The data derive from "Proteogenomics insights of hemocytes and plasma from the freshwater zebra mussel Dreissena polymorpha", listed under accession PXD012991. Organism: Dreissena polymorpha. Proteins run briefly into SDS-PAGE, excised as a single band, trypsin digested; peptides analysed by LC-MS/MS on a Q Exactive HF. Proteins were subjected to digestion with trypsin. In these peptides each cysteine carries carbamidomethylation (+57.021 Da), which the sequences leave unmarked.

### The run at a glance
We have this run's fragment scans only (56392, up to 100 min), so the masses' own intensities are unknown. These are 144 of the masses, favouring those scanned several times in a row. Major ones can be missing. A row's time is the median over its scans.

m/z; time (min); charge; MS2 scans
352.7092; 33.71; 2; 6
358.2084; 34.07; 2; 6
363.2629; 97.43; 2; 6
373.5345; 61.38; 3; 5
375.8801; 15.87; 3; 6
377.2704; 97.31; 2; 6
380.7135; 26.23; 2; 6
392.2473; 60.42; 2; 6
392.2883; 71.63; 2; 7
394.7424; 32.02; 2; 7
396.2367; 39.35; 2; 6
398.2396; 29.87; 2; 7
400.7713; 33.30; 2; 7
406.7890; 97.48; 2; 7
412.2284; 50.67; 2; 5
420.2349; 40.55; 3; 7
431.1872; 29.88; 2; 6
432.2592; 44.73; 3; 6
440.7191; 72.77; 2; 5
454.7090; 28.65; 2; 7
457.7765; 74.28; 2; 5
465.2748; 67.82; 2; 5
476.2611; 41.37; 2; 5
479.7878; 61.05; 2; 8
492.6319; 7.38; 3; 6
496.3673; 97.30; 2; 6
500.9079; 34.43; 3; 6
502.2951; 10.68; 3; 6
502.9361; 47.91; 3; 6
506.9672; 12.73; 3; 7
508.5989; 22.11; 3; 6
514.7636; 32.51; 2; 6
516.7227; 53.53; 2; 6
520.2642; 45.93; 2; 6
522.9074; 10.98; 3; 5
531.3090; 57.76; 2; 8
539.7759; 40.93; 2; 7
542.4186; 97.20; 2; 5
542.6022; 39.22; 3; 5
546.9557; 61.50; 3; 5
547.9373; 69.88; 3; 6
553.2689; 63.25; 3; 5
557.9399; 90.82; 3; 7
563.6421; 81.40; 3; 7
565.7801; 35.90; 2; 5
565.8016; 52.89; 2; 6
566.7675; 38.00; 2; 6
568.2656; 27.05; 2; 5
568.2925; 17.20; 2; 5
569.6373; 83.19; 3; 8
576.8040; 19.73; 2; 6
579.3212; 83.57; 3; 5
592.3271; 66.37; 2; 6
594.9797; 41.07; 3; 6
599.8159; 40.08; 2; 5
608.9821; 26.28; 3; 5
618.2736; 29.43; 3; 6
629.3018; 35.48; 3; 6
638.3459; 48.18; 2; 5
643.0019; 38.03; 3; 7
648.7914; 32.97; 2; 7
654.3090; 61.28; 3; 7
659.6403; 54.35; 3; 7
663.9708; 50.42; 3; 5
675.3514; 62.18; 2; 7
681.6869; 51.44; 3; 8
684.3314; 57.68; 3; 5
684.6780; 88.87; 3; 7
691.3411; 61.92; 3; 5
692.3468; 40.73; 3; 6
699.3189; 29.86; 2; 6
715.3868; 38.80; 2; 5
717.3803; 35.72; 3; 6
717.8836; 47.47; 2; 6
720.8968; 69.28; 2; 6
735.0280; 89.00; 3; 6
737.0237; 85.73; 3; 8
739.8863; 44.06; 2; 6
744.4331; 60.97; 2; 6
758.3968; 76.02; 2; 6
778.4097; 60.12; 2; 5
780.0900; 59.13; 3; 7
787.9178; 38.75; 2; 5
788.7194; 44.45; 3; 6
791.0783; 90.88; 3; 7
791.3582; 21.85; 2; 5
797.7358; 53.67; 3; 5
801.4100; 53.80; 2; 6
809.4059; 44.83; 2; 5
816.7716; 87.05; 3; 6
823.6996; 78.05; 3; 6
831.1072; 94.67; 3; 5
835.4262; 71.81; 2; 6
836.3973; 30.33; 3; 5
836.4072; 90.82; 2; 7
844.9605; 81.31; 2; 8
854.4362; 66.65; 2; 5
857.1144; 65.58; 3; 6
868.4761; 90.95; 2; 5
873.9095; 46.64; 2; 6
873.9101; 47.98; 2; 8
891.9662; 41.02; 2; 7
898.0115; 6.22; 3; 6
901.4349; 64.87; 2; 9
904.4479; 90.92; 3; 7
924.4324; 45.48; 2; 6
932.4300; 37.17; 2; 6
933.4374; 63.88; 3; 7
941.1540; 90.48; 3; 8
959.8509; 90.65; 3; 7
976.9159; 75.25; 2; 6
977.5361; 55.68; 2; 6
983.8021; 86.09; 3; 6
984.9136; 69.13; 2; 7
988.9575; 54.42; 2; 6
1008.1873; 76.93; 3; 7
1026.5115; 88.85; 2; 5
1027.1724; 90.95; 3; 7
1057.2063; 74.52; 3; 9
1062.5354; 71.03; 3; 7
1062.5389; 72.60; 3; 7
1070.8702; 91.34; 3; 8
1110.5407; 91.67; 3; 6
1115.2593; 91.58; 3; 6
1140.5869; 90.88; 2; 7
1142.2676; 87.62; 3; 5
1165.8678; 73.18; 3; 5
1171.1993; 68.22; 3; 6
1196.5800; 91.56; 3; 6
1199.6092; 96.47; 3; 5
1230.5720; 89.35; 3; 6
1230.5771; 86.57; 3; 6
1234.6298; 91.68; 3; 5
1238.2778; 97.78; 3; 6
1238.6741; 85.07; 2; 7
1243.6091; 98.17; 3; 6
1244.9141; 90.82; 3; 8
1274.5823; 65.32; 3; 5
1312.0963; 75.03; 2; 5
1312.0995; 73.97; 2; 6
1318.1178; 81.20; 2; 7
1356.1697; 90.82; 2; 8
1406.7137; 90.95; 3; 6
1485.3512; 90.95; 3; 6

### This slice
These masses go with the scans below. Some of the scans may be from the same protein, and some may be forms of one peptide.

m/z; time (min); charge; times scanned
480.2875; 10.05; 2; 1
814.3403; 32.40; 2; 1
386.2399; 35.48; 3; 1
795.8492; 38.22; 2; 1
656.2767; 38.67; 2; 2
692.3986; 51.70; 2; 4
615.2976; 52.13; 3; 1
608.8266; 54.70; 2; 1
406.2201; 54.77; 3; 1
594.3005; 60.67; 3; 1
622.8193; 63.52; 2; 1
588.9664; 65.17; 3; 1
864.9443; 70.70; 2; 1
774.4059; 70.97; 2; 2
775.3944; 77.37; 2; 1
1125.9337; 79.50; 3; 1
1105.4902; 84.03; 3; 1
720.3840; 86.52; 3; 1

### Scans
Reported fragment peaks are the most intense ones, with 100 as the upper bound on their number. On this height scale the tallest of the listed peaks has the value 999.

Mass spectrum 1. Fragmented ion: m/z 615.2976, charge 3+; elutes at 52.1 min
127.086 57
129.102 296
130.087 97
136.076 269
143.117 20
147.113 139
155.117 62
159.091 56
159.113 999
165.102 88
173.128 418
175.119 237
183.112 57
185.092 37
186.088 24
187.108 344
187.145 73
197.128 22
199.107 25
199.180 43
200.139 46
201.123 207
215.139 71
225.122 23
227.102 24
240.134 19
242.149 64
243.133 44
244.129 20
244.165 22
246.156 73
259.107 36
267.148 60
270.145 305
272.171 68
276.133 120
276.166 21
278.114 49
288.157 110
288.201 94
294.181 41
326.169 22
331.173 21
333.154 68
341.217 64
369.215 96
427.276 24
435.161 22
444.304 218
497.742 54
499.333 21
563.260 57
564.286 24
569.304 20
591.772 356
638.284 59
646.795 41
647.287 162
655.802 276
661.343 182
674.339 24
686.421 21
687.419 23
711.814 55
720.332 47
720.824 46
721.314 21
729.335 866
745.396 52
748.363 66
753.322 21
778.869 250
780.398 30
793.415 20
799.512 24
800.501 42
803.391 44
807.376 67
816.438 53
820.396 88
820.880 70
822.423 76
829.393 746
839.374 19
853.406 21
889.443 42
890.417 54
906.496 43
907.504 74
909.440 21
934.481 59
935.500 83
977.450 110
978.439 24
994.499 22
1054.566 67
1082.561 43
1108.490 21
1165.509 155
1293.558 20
Matched peaks: {"159.113": "a2", "729.335": "y12^2", "829.393": "y14^2", "173.128": "int. VT-CO", "591.772": "y10^2", "187.108": "b2", "270.145": "b3-H2O", "655.802": "y11^2", "778.869": "y13^2", "175.119": "y1", "444.304": "y3", "201.123": "int. VT", "647.287": "y11-NH3^2", "1165.509": "y10-NH3", "276.133": "int. FQ", "977.450": "y8-NH3", "288.157": "b3", "369.215": "b4-H2O", "288.201": "y2", "820.880": "y14-NH3^2", "333.154": "int. FQG", "563.260": "y9^2", "183.112": "int. VT-H2O", "890.417": "y7-NH3", "497.742": "y8^2", "720.332": "y12-H2O^2", "720.824": "y12-NH3^2", "646.795": "y11-H2O^2", "427.276": "y3-NH3", "186.088": "int. QG", "1108.490": "y9-NH3", "1293.558": "y11-NH3"}
Top candidate: SVTVFQGMSSCTDRLR (99%)

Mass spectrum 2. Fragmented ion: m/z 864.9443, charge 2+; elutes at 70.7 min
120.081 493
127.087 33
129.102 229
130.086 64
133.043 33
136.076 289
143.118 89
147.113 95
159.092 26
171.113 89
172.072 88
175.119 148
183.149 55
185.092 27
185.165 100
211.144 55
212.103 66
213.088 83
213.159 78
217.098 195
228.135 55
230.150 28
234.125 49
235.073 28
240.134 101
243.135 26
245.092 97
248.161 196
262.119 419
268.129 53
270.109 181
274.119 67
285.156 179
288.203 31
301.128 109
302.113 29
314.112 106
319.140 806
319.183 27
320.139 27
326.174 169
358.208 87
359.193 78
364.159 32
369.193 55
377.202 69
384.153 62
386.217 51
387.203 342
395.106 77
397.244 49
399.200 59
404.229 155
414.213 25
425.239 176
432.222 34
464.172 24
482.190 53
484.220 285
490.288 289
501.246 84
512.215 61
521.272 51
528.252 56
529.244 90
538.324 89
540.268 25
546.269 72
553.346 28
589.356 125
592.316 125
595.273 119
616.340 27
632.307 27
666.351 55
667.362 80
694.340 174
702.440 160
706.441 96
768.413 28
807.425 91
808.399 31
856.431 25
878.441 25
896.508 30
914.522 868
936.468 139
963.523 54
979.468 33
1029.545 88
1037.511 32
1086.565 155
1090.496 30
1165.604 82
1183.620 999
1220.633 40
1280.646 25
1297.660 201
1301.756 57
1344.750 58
Matched peaks: {"1183.620": "y11", "914.522": "y8", "319.140": "b3", "120.081": "imm(F)", "262.119": "b2", "490.288": "y4", "129.102": "y1-H2O", "1297.660": "y12", "248.161": "y2", "270.109": "int. PGD", "285.156": "int. NGL", "425.239": "int. PDLV", "326.174": "int. PDL", "702.440": "y6", "1086.565": "y10", "404.229": "a4", "589.356": "y5", "592.316": "y11^2", "595.273": "int. PGDPDL", "301.128": "b3-H2O", "185.165": "int. LV-CO", "245.092": "b2-NH3", "147.113": "y1", "529.244": "b5-NH3", "143.118": "int. GL-CO", "171.113": "int. GL", "538.324": "int. PDLVL", "172.072": "int. NG", "1029.545": "y9", "213.088": "int. DP", "1165.604": "y11-H2O", "667.362": "int. PDLVLE", "359.193": "y3-H2O", "213.159": "int. LV", "546.269": "b5", "377.202": "y3", "212.103": "int. NP", "130.086": "y1-NH3", "384.153": "int. NPGD", "399.200": "int. NGLN", "528.252": "b5-H2O", "228.135": "int. LN", "482.190": "int. PGDPD", "234.125": "a2", "432.222": "b4", "896.508": "y8-H2O", "302.113": "b3-NH3", "230.150": "y2-H2O", "185.092": "int. DP-CO", "243.135": "int. LE", "414.213": "b4-H2O", "856.431": "precursor-NH3^2", "1280.646": "y12-NH3"}
Top candidate: FNGLNPGDPDLVLETK (99%)
Looks chimeric with: M[Oxidation]SCLLQTLEDYPNK [z=2] - b2 235.073, y3 358.208, b3 395.106, y4 521.272, y8 979.468

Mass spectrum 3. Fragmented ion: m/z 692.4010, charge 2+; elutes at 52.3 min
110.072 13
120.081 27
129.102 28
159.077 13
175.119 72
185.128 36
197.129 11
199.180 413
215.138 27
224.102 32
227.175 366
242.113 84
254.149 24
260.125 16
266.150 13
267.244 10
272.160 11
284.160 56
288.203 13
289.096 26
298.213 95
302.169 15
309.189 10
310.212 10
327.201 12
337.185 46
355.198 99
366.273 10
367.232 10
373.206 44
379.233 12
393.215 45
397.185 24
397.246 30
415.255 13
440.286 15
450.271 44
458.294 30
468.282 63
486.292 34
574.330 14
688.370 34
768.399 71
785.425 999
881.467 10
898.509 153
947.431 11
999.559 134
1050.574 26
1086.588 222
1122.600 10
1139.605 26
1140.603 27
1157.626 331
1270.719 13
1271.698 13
Matched peaks: {"785.425": "y7", "199.180": "a2", "227.175": "b2", "1157.626": "y11", "1086.588": "y10", "898.509": "y8", "999.559": "y9", "298.213": "b3", "242.113": "int. AST-H2O", "175.119": "y1", "768.399": "y7-NH3", "468.282": "b5-H2O", "284.160": "int. STL-H2O", "393.215": "y7^2", "373.206": "int. LAST", "185.128": "int. LA", "486.292": "b5", "688.370": "y6", "458.294": "a5", "1140.603": "y11-NH3", "215.138": "int. TL", "1139.605": "y11-H2O", "254.149": "int. LAS-H2O", "397.185": "int. PNGQ", "260.125": "int. AST", "302.169": "int. STL", "574.330": "y5", "288.203": "y2", "1270.719": "y12", "159.077": "int. AS", "272.160": "int. LAS", "197.129": "int. TL-H2O", "367.232": "b4-H2O"}
Top candidate: ILASTLPNGQTLR (99%)

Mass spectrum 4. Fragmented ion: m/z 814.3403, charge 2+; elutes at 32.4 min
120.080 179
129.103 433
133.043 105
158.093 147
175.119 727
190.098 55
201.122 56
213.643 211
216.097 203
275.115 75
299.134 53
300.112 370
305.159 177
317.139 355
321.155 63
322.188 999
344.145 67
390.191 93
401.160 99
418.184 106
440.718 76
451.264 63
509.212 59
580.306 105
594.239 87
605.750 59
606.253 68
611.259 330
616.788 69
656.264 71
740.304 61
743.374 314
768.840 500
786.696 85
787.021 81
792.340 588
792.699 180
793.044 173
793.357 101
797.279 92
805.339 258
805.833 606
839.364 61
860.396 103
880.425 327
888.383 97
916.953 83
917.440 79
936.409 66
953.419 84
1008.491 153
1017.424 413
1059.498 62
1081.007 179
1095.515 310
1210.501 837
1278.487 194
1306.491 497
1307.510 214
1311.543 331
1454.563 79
Matched peaks: {"322.188": "y2", "1210.501": "y9", "175.119": "y1", "805.833": "precursor-NH3^2", "1306.491": "b10", "1017.424": "b8", "300.112": "b2-NH3", "317.139": "b2", "1311.543": "y10", "611.259": "y4", "805.339": "precursor-H2O^2", "120.080": "imm(F)", "305.159": "y2-NH3", "158.093": "y1-NH3", "418.184": "b3", "133.043": "a1", "401.160": "b3-NH3", "888.383": "b7", "390.191": "a3", "594.239": "y4-NH3", "953.419": "y7", "656.264": "y10^2", "606.253": "y9^2+i", "740.304": "y5", "839.364": "y6", "605.750": "y9^2", "509.212": "b8^2"}
Top candidate: CRTPCNVECEFR (99%)

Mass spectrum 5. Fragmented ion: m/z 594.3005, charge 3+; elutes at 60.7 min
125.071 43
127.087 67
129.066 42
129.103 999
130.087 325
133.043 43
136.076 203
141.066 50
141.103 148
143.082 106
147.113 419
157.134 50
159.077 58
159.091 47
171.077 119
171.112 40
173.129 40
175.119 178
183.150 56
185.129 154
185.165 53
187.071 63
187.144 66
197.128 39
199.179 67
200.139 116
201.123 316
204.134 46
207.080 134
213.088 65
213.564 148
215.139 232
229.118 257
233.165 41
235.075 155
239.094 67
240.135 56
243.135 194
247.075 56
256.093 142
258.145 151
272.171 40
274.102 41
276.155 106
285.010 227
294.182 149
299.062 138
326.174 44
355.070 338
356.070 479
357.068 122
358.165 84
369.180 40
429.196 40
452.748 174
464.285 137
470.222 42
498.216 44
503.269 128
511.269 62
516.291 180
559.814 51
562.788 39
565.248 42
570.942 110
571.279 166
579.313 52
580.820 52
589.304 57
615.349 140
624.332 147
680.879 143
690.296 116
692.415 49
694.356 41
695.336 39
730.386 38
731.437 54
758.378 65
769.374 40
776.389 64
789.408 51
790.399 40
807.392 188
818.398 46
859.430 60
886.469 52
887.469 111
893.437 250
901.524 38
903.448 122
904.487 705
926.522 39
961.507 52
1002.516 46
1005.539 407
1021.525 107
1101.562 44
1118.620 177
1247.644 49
Matched peaks: {"129.103": "y1-H2O", "904.487": "y7", "147.113": "y1", "1005.539": "y8", "130.087": "y1-NH3", "1118.620": "y9", "452.748": "y7^2", "235.075": "b2", "258.145": "y2-H2O", "624.332": "y10^2", "680.879": "y11^2", "256.093": "int. SAD-H2O", "207.080": "a2", "503.269": "y8^2", "171.077": "b2-CH4SO", "887.469": "y7-NH3", "276.155": "y2", "758.378": "int. PDRFIE", "886.469": "y7-H2O", "559.814": "y9^2", "1247.644": "y10", "692.415": "y5", "470.222": "b5-CH4SO", "274.102": "int. SAD", "429.196": "int. ADLE", "790.399": "y6-NH3"}
Top candidate: M[Oxidation]SADLEITPDRFIEK (99%)

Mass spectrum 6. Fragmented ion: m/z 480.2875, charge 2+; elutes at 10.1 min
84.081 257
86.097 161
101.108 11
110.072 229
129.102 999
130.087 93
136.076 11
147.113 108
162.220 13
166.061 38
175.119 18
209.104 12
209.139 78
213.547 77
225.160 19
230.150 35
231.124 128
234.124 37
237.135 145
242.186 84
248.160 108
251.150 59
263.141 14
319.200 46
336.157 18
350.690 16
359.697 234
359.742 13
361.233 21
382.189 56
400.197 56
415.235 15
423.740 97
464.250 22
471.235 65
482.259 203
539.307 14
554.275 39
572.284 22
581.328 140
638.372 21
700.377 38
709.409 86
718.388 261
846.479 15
Matched peaks: {"129.102": "y1-H2O", "718.388": "y6", "84.081": "imm(K-NH3)", "359.697": "y6^2", "110.072": "imm(H)", "482.259": "y4", "86.097": "imm(L/I)", "237.135": "int. HV", "581.328": "y5", "147.113": "y1", "248.160": "y2", "423.740": "y7^2", "130.087": "y1-NH3", "242.186": "b2", "209.139": "int. HV-CO", "471.235": "int. HVYA", "400.197": "int. HVY", "319.200": "y3", "700.377": "y6-H2O", "230.150": "y2-H2O", "464.250": "y4-H2O", "361.233": "b3-H2O", "225.160": "b2-NH3", "336.157": "int. YAT", "350.690": "y6-H2O^2", "846.479": "y7", "415.235": "y7-NH3^2", "263.141": "int. VY", "136.076": "imm(Y)", "101.108": "imm(K)"}
Top candidate: LKHVYATK (99%)

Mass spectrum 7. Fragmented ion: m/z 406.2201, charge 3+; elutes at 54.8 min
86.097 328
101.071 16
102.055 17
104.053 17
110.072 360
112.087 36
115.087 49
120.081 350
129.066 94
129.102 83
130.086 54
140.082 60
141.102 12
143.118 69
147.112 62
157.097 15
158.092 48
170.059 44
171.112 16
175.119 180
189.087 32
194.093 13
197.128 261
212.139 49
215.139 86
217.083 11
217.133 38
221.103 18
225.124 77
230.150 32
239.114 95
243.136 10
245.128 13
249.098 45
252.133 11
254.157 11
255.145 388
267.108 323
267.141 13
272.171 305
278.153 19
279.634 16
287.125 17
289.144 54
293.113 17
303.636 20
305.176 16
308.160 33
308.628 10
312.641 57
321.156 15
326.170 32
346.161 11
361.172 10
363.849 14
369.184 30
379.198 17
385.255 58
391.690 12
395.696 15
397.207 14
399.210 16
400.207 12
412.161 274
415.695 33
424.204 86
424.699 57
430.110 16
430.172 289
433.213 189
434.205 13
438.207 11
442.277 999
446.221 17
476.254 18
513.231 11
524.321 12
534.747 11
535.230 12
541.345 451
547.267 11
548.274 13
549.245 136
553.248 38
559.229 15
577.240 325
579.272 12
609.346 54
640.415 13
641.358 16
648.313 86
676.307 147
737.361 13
Matched peaks: {"442.277": "y4", "541.345": "y5", "255.145": "y2-NH3", "110.072": "imm(H)", "120.081": "imm(F)", "86.097": "imm(L/I)", "577.240": "b4", "267.108": "b2", "272.171": "y2", "430.172": "b3", "412.161": "b3-H2O", "175.119": "y1", "676.307": "b5", "549.245": "a4", "239.114": "a2", "648.313": "a5", "129.102": "int. VG-CO", "143.118": "int. GI-CO", "385.255": "y3", "158.092": "y1-NH3", "249.098": "b2-H2O", "112.087": "imm(R-NH3)", "293.113": "int. EY", "102.055": "imm(E)", "171.112": "int. GI", "157.097": "int. VG", "559.229": "b4-H2O", "640.415": "y6", "524.321": "y5-NH3"}
Top candidate: HEYFVVGIPR (99%)

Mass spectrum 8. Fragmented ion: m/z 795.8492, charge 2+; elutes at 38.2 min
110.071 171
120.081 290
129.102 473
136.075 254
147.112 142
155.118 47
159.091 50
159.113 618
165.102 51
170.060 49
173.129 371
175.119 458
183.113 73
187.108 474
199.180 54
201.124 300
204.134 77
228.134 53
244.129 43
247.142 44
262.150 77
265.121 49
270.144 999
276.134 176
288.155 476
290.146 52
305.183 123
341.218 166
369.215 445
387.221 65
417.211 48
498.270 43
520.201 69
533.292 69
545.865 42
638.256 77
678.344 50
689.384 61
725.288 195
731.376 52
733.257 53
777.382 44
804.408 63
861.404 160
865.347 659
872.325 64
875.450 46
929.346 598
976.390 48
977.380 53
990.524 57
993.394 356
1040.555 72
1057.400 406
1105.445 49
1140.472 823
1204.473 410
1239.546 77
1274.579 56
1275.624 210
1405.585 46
Compared with scan 1, the neutral mass is about 253.19 Da lighter. Recurring here: that scan's b2, b3 and y1.
Matched peaks: {"270.144": "b3-H2O", "1140.472": "y10-CH4SO", "865.347": "y8-CH4SO", "159.113": "a2", "929.346": "y8", "288.155": "b3", "187.108": "b2", "175.119": "y1", "369.215": "b4-H2O", "1204.473": "y10", "1057.400": "y9", "173.129": "int. VT-CO", "201.124": "int. VT", "120.081": "imm(F)", "725.288": "y6", "276.134": "int. FQ", "638.256": "y5", "1239.546": "y11-CH4SO", "183.113": "int. VT-H2O", "520.201": "y9-H2O^2", "387.221": "b4", "872.325": "y7", "290.146": "y2", "247.142": "int. VF"}
Top candidate: SVTVFQGM[Oxidation]SSCTDR (99%)

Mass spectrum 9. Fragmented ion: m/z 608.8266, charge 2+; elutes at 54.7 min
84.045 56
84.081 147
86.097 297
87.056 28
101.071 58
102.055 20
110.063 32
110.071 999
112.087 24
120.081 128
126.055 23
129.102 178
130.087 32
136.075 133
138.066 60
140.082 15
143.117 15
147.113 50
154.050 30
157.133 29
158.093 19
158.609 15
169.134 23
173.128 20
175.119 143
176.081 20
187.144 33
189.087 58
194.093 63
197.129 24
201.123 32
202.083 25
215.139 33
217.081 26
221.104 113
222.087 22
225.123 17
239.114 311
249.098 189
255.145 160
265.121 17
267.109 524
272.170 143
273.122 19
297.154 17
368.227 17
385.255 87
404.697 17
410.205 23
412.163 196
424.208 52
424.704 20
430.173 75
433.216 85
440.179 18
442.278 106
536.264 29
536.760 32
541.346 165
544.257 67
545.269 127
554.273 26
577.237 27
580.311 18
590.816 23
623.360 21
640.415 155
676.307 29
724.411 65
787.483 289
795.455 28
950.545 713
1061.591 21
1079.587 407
Same neutral mass as scan 7, in a different charge state and at about the same time. The peaks in common include that scan's b4, b5, y1, y2, y3, y4, y5 and y6.
Matched peaks: {"110.071": "imm(H)", "950.545": "y8", "267.109": "b2", "1079.587": "y9", "239.114": "a2", "86.097": "imm(L/I)", "787.483": "y7", "412.163": "b3-H2O", "249.098": "b2-H2O", "541.346": "y5", "255.145": "y2-NH3", "640.415": "y6", "272.170": "y2", "175.119": "y1", "136.075": "imm(Y)", "120.081": "imm(F)", "442.278": "y4", "385.255": "y3", "430.173": "b3", "84.045": "imm(E-H2O)", "676.307": "b5", "577.237": "b4", "112.087": "imm(R-NH3)", "410.205": "int. YFV", "102.055": "imm(E)", "158.093": "y1-NH3", "440.179": "int. EYF", "368.227": "y3-NH3"}
Top candidate: HEYFVVGIPR (99%)

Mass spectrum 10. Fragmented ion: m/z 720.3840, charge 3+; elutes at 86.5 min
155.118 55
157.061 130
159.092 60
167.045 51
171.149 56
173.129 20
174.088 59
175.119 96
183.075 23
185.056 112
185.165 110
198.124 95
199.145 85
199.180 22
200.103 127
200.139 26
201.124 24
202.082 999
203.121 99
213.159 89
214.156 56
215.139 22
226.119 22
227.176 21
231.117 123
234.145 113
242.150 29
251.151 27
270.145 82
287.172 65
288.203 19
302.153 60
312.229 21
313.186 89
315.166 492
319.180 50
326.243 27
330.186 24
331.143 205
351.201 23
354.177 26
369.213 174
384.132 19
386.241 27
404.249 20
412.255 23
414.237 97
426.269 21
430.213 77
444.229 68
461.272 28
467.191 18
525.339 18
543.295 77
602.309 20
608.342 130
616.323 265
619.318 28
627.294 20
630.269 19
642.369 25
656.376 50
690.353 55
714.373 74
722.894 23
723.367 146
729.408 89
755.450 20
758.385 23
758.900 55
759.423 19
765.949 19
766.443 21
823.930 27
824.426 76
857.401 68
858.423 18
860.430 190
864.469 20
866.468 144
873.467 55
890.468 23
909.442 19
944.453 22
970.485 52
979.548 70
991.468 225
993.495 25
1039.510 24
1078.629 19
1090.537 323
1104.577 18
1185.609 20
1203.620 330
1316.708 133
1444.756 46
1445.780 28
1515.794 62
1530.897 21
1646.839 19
Matched peaks: {"202.082": "b2", "315.166": "b3", "1203.620": "y11", "1090.537": "y10", "991.468": "y9", "331.143": "int. MAQ", "860.430": "y8", "723.367": "y7", "1316.708": "y12", "608.342": "y6", "200.103": "int. AQ", "231.117": "int. VM", "234.145": "y2", "185.056": "b2-NH3", "185.165": "int. LV-CO", "203.121": "int. VM-CO", "414.237": "b4", "213.159": "int. LV", "313.186": "int. AQI", "199.145": "int. VV", "430.213": "int. VMAQ", "714.373": "precursor-H2O^3", "979.548": "y18^2", "444.229": "int. MAQI", "287.172": "a3", "1515.794": "y14", "302.153": "int. VMA", "174.088": "a2", "214.156": "int. QI-CO", "171.149": "int. VV-CO", "873.467": "y16^2", "1444.756": "y13", "242.150": "int. QI", "461.272": "y5", "823.930": "y15^2", "326.243": "int. IIV", "386.241": "y4-H2O", "330.186": "int. VVM", "201.124": "int. IS", "722.894": "y13^2", "199.180": "int. II-CO", "227.176": "int. II", "426.269": "int. NLVV", "312.229": "int. LVV", "404.249": "y4", "1185.609": "y11-H2O", "602.309": "y11^2", "173.129": "int. IS-CO", "1646.839": "y15", "384.132": "int. MHD"}
Top candidate: SNLVVMAQIIVMHDFGGISK (99%)

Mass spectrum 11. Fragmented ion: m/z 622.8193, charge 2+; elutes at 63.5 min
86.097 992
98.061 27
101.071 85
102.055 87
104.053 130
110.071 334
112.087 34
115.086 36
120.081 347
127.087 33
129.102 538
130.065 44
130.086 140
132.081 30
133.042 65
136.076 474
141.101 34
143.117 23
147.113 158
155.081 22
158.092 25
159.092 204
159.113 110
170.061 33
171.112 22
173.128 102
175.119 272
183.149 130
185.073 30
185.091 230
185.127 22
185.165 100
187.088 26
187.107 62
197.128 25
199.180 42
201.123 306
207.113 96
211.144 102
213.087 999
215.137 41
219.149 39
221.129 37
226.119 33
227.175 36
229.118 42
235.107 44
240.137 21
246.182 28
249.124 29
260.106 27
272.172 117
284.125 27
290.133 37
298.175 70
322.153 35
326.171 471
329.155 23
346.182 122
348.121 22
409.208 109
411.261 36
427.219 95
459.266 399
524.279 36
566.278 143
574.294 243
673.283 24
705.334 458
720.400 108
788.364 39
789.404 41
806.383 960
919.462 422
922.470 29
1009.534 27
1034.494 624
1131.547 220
Matched peaks: {"213.087": "int. PD", "86.097": "imm(L/I)", "806.383": "y7", "1034.494": "y9", "326.171": "b3", "705.334": "y6", "919.462": "y8", "459.266": "y4", "201.123": "int. DI-CO", "175.119": "y1", "574.294": "y5", "185.091": "int. PD-CO", "1131.547": "y10", "566.278": "y10^2", "104.053": "imm(M)", "183.149": "a2", "346.182": "y3", "211.144": "b2", "427.219": "int. PDIT", "298.175": "a3", "229.118": "int. DI", "215.137": "int. IT", "788.364": "y7-H2O", "112.087": "imm(R-NH3)", "158.092": "y1-NH3", "197.128": "int. IT-H2O", "673.283": "int. PDITMD", "329.155": "y3-NH3", "348.121": "int. TMD"}
Top candidate: IPDITMDINGR (99%)

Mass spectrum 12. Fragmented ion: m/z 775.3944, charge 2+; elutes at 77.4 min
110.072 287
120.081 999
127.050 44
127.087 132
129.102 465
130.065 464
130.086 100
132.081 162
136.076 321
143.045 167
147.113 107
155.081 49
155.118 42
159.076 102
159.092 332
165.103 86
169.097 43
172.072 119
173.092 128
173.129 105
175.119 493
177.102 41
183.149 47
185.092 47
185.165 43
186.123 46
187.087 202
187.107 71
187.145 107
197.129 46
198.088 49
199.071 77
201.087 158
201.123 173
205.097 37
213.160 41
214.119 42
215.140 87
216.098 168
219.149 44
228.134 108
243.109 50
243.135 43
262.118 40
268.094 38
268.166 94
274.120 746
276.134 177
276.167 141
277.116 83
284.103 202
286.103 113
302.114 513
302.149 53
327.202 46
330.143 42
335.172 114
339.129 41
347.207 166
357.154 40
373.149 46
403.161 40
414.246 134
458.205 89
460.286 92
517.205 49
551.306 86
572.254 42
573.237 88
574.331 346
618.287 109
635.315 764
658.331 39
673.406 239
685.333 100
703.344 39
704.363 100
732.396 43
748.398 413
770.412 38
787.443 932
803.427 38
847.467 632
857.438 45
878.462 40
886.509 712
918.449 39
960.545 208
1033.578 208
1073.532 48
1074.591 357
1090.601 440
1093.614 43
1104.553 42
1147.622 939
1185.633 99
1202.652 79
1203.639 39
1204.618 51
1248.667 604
Matched peaks: {"120.081": "imm(F)", "1147.622": "y11", "787.443": "y7", "274.120": "a2", "886.509": "y8", "1248.667": "y12", "302.114": "b2", "175.119": "y1", "1090.601": "y10", "574.331": "y5", "159.092": "imm(W)", "673.406": "y6", "1033.578": "y9", "284.103": "b2-H2O", "216.098": "int. TGG", "347.207": "y3", "276.167": "y2", "173.092": "int. AT", "228.134": "int. NL", "159.076": "int. TG", "460.286": "y4", "517.205": "b5", "198.088": "int. TGG-H2O", "155.081": "int. AT-H2O", "186.123": "int. VN-CO", "327.202": "int. VNL", "214.119": "int. VN", "177.102": "int. GF-CO", "403.161": "b3", "262.118": "int. GGF", "770.412": "y7-NH3", "205.097": "int. GF"}
Top candidate: DWTGGFVNVNLATR (99%)

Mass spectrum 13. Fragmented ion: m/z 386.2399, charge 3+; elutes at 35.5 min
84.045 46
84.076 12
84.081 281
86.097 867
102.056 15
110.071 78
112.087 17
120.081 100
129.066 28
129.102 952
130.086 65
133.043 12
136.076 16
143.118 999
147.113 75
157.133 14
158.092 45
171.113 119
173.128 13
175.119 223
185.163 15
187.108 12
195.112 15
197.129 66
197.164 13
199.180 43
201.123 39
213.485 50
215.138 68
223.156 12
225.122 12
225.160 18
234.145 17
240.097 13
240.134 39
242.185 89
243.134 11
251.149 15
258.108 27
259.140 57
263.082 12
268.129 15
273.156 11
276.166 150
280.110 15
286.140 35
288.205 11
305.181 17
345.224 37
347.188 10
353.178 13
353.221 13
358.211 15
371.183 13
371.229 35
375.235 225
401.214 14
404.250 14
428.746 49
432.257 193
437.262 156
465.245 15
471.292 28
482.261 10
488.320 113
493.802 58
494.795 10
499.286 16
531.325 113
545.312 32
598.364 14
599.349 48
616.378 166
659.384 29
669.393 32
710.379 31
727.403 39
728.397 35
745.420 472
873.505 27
Matched peaks: {"143.118": "a2", "86.097": "imm(L/I)", "745.420": "y6", "84.081": "imm(K-NH3)", "375.235": "y3", "175.119": "y1", "616.378": "y5", "437.262": "y7^2", "276.166": "y2", "171.113": "b2", "488.320": "y4", "242.185": "int. LK", "493.802": "y8^2", "259.140": "y2-NH3", "428.746": "y7-NH3^2", "599.349": "y5-NH3", "84.045": "imm(E-H2O)", "158.092": "y1-NH3", "727.403": "y6-H2O", "201.123": "int. VT", "371.229": "int. LKE", "728.397": "y6-NH3", "669.393": "b6", "471.292": "y4-NH3", "258.108": "int. EQ", "112.087": "imm(R-NH3)", "499.286": "int. LKEQ", "102.056": "imm(E)", "358.211": "y3-NH3", "598.364": "y5-H2O", "173.128": "int. VT-CO", "353.221": "int. LKE-H2O", "240.097": "int. EQ-H2O"}
Top candidate: GILKEQIVTR (99%)

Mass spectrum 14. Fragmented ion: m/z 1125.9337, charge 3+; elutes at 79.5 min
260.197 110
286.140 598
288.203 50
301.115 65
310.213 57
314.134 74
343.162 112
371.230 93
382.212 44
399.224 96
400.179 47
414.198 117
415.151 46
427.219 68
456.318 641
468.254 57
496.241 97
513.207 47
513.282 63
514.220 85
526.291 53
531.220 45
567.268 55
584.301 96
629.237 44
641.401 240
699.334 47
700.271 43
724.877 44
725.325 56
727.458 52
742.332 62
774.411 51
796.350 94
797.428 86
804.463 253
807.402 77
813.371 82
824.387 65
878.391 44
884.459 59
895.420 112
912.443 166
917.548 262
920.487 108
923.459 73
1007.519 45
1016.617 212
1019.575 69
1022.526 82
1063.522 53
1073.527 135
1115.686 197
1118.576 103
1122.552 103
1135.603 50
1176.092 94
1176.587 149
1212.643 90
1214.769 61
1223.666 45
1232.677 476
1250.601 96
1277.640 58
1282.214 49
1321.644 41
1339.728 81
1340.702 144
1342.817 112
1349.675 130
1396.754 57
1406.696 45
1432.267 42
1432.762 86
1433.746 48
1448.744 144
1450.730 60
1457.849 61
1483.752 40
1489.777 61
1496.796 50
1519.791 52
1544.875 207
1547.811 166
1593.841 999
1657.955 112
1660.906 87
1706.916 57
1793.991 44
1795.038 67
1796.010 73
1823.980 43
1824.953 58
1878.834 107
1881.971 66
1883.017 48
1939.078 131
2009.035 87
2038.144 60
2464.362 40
Matched peaks: {"456.318": "y4", "286.140": "b3", "1232.677": "y23^2", "917.548": "y8", "804.463": "y7", "641.401": "y6", "1016.617": "y9", "1544.875": "y14", "1115.686": "y10", "912.443": "b9", "1939.078": "y18", "414.198": "int. DLNA", "895.420": "b9-NH3", "1342.817": "y12", "343.162": "int. DLN", "1657.955": "y15", "260.197": "y2", "1122.552": "b22-NH3^2", "496.241": "b5-NH3", "399.224": "b4", "584.301": "b6", "796.350": "b8-NH3", "371.230": "a4", "1432.762": "y27^2+i", "813.371": "b8", "314.134": "int. PDT", "1019.575": "y19^2", "427.219": "int. PDTI", "1795.038": "y16", "301.115": "int. NAD", "1214.769": "y11", "1457.849": "y13", "2038.144": "y19", "1396.754": "y26^2", "310.213": "int. PVI", "526.291": "int. PDTIV", "1282.214": "y24^2", "699.334": "b7", "1223.666": "y23-H2O^2", "382.212": "int. GQPV", "1432.267": "y27^2", "1321.644": "b13-NH3", "2464.362": "y23"}
Top candidate: AVDLNADNVPDTIVGSHLSDQVVVLYGQPVIK (99%)

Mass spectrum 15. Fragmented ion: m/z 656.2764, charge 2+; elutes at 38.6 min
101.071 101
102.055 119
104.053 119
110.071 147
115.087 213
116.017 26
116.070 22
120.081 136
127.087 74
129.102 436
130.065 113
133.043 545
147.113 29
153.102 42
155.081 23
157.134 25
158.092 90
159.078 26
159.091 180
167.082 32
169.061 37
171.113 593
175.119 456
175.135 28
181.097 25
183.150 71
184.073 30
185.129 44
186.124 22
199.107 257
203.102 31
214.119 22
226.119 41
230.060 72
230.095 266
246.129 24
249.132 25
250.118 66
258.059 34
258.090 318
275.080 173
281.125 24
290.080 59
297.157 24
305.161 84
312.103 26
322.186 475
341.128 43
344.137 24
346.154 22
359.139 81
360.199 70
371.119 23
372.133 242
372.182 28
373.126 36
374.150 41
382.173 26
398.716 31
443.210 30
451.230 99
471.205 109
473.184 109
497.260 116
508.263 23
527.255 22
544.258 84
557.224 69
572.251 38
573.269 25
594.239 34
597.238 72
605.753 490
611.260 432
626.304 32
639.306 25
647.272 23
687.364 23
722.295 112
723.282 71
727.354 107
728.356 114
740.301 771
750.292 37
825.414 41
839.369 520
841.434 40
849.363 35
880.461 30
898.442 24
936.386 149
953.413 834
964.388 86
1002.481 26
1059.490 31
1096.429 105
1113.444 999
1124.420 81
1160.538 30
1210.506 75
Against scan 4, the neutral mass is about 316.13 Da lighter. Recurring here: scan 4's y1, y2, y4, y5, y6, y7, y9 and y9^2. Moved by the same mass: that scan's b7 to 572.251 (b5 here).
Matched peaks: {"1113.444": "y8", "953.413": "y7", "740.301": "y5", "171.113": "a2", "133.043": "imm(C(cam))", "839.369": "y6", "605.753": "y9^2", "322.186": "y2", "175.119": "y1", "611.260": "y4", "258.090": "int. PC", "230.095": "int. PC-CO", "199.107": "b2", "372.133": "int. PCN", "275.080": "int. CN", "936.386": "y7-NH3", "120.081": "imm(F)", "102.055": "imm(E)", "722.295": "y5-H2O", "471.205": "int. PCNV", "473.184": "b4", "1096.429": "y8-NH3", "451.230": "y3", "158.092": "y1-NH3", "305.161": "y2-NH3", "359.139": "b3", "1210.506": "y9", "597.238": "y9-NH3^2", "723.282": "y5-NH3", "557.224": "y8^2", "290.080": "int. EC", "341.128": "b3-H2O", "374.150": "int. CNV", "572.251": "b5", "594.239": "y4-NH3", "181.097": "b2-H2O", "647.272": "precursor-H2O^2", "214.119": "int. NV", "186.124": "int. NV-CO"}
Top candidate: TPCNVECEFR (99%)

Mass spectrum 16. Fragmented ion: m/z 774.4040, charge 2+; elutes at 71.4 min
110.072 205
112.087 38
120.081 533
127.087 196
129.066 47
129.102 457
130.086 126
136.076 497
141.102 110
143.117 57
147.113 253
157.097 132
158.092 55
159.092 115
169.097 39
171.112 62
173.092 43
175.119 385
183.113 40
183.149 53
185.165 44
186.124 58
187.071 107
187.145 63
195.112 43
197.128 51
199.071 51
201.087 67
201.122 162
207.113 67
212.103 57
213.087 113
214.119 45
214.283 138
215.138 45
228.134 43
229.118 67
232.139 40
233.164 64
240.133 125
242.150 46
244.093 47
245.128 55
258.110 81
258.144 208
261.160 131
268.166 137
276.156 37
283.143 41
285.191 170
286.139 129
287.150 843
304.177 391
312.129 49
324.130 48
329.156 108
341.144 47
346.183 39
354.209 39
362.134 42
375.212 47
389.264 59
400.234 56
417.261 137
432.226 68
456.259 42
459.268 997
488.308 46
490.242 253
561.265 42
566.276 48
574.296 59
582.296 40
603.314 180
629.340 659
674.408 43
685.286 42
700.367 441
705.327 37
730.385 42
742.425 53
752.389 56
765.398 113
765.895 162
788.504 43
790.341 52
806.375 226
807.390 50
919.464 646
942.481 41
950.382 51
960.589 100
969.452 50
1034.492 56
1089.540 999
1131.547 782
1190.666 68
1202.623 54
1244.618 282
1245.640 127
Compared with scan 11, the neutral mass is about 303.17 Da heavier. The peaks in common include scan 11's y4, y5, y6, y7, y8, y9, y10 and y10^2. Moved by the same mass: scan 11's b3 to 629.340 (b5 here).
Matched peaks: {"1089.540": "b9", "459.268": "y4", "287.150": "b2-NH3", "1131.547": "y10", "629.340": "b5", "919.464": "y8", "120.081": "imm(F)", "304.177": "b2", "175.119": "y1", "1244.618": "y11", "806.375": "y7", "201.122": "int. DI-CO", "765.895": "precursor-NH3^2", "417.261": "b3", "765.398": "precursor-H2O^2", "213.087": "int. PD", "329.156": "y3-NH3", "229.118": "int. DI", "187.145": "int. IT-CO", "574.296": "y5", "389.264": "a3", "400.234": "b3-NH3", "1034.492": "y9", "158.092": "y1-NH3", "1202.623": "b10", "742.425": "b6", "197.128": "int. IT-H2O", "566.276": "y10^2", "215.138": "int. IT", "228.134": "int. IN", "232.139": "y2", "346.183": "y3", "112.087": "imm(R-NH3)", "705.327": "y6"}
Top candidate: FRIPDITMDINGR (99%)

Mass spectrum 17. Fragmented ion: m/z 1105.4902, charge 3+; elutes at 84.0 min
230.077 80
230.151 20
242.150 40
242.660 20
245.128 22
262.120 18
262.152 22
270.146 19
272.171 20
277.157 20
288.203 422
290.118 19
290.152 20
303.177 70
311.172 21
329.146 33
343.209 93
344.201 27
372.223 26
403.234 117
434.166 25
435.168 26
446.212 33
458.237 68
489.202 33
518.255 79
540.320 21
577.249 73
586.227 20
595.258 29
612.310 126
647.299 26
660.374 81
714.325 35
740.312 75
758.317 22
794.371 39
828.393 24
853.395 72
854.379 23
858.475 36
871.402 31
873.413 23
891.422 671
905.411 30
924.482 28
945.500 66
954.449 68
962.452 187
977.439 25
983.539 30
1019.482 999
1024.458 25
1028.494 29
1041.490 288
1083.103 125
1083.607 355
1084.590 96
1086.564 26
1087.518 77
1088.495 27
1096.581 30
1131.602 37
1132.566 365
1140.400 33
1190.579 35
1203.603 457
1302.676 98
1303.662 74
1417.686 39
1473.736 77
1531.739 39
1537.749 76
Matched peaks: {"1019.482": "y9", "891.422": "y7", "1203.603": "y11", "288.203": "y2", "1132.566": "y10", "962.452": "y8", "403.234": "y3", "1302.676": "y12", "230.077": "int. ND", "518.255": "y4", "740.312": "b7-H2O", "577.249": "b6-H2O", "853.395": "b8-H2O", "954.449": "b9-H2O", "242.150": "int. AIG", "1417.686": "y13", "794.371": "y6", "1531.739": "y14", "489.202": "int. PFED", "446.212": "y7^2", "329.146": "int. NDV", "871.402": "b8", "595.258": "b6", "647.299": "y5", "434.166": "int. NDGF", "873.413": "y7-H2O", "758.317": "b7", "245.128": "int. PF", "277.157": "int. YL", "290.118": "int. SMA", "262.120": "int. FN"}
Top candidate: FGTSMAYLTDM[Oxidation]NNDGFNDVAIGAPFEDDLR as its M+2 isotope (90%)

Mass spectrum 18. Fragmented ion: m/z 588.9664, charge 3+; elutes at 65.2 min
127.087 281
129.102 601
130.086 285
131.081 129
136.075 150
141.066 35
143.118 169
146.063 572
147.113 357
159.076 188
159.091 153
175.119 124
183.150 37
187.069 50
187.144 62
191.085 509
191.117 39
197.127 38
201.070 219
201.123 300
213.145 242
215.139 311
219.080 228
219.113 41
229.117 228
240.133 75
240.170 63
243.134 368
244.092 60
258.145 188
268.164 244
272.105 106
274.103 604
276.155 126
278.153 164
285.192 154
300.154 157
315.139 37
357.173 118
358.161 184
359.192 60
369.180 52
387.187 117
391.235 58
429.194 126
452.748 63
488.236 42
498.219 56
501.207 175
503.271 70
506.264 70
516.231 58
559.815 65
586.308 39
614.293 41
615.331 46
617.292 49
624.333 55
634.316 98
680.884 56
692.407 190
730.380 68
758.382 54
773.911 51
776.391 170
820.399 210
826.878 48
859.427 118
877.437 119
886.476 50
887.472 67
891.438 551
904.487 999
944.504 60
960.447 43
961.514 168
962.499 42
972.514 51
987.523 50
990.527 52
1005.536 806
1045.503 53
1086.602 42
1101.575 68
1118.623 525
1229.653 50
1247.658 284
Relative to scan 5, the neutral mass is about 16.00 Da lighter. Recurring here: scan 5's y7^2, y8, y8^2, y9, y9^2, y10, y10^2 and y11^2. Moved by the same mass: that scan's b2 to 219.080.
Matched peaks: {"904.487": "y7", "1005.536": "y8", "274.103": "int. SAD", "129.102": "y1-H2O", "1118.623": "y9", "191.085": "a2", "147.113": "y1", "130.086": "y1-NH3", "1247.658": "y10", "219.080": "b2", "201.070": "b2-H2O", "692.407": "y5", "258.145": "y2-H2O", "358.161": "int. DLE", "300.154": "int. ADL", "276.155": "y2", "387.187": "int. SADL", "272.105": "b3-H2O", "503.271": "y8^2", "887.472": "y7-NH3", "559.815": "y9^2", "452.748": "y7^2", "680.884": "y11^2", "624.333": "y10^2", "758.382": "int. PDRFIE", "773.911": "y13^2", "987.523": "y8-H2O", "886.476": "y7-H2O", "1229.653": "y10-H2O", "615.331": "y10-H2O^2"}
Top candidate: MSADLEITPDRFIEK (99%)

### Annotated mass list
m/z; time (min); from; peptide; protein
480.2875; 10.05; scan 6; LKHVYATK; Integrin alpha-2 domain-containing protein (A0A9D4C2H5)
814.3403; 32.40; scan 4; CRTPCNVECEFR; Integrin alpha-2 domain-containing protein (A0A9D4C2H5)
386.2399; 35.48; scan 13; GILKEQIVTR; Integrin alpha-2 domain-containing protein (A0A9D4C2H5)
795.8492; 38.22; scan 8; SVTVFQGM[Oxidation]SSCTDR; Integrin alpha-2 domain-containing protein (A0A9D4C2H5)
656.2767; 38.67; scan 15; TPCNVECEFR; Integrin alpha-2 domain-containing protein (A0A9D4C2H5)
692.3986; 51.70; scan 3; ILASTLPNGQTLR; Integrin alpha-2 domain-containing protein (A0A9D4C2H5)
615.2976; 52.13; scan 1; SVTVFQGMSSCTDRLR; Integrin alpha-2 domain-containing protein (A0A9D4C2H5)
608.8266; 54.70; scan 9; HEYFVVGIPR; Integrin alpha-2 domain-containing protein (A0A9D4C2H5)
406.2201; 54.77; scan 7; HEYFVVGIPR; Integrin alpha-2 domain-containing protein (A0A9D4C2H5)
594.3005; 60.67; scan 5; M[Oxidation]SADLEITPDRFIEK; Integrin alpha-2 domain-containing protein (A0A9D4C2H5)
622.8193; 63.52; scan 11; IPDITMDINGR; Integrin alpha-2 domain-containing protein (A0A9D4C2H5)
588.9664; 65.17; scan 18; MSADLEITPDRFIEK; Integrin alpha-2 domain-containing protein (A0A9D4C2H5)
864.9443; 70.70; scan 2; FNGLNPGDPDLVLETK; Integrin alpha-2 domain-containing protein (A0A9D4C2H5)
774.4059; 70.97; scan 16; FRIPDITMDINGR; Integrin alpha-2 domain-containing protein (A0A9D4C2H5)
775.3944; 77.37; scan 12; DWTGGFVNVNLATR; Integrin alpha-2 domain-containing protein (A0A9D4C2H5)
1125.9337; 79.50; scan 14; AVDLNADNVPDTIVGSHLSDQVVVLYGQPVIK; Integrin alpha-2 domain-containing protein (A0A9D4C2H5)
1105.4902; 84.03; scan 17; FGTSMAYLTDM[Oxidation]NNDGFNDVAIGAPFEDDLR as its M+2 isotope; Integrin alpha-2 domain-containing protein (A0A9D4C2H5)
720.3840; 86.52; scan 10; SNLVVMAQIIVMHDFGGISK; Integrin alpha-2 domain-containing protein (A0A9D4C2H5)

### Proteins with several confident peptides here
- Scans 1, 2, 3, 4, 5, 6, 7, 8, 9, 10, 11, 12, 13, 14, 15, 16, 17 and 18: 16 peptides of Integrin alpha-2 domain-containing protein (DPMN_058602, A0A9D4C2H5). These scans cover residues 103-116, 153-162, 270-299, 320-332, 341-387, 440-455, 494-509, 686-693, 757-768, 771-783, 824-843 and 865-874 of its 972 residues.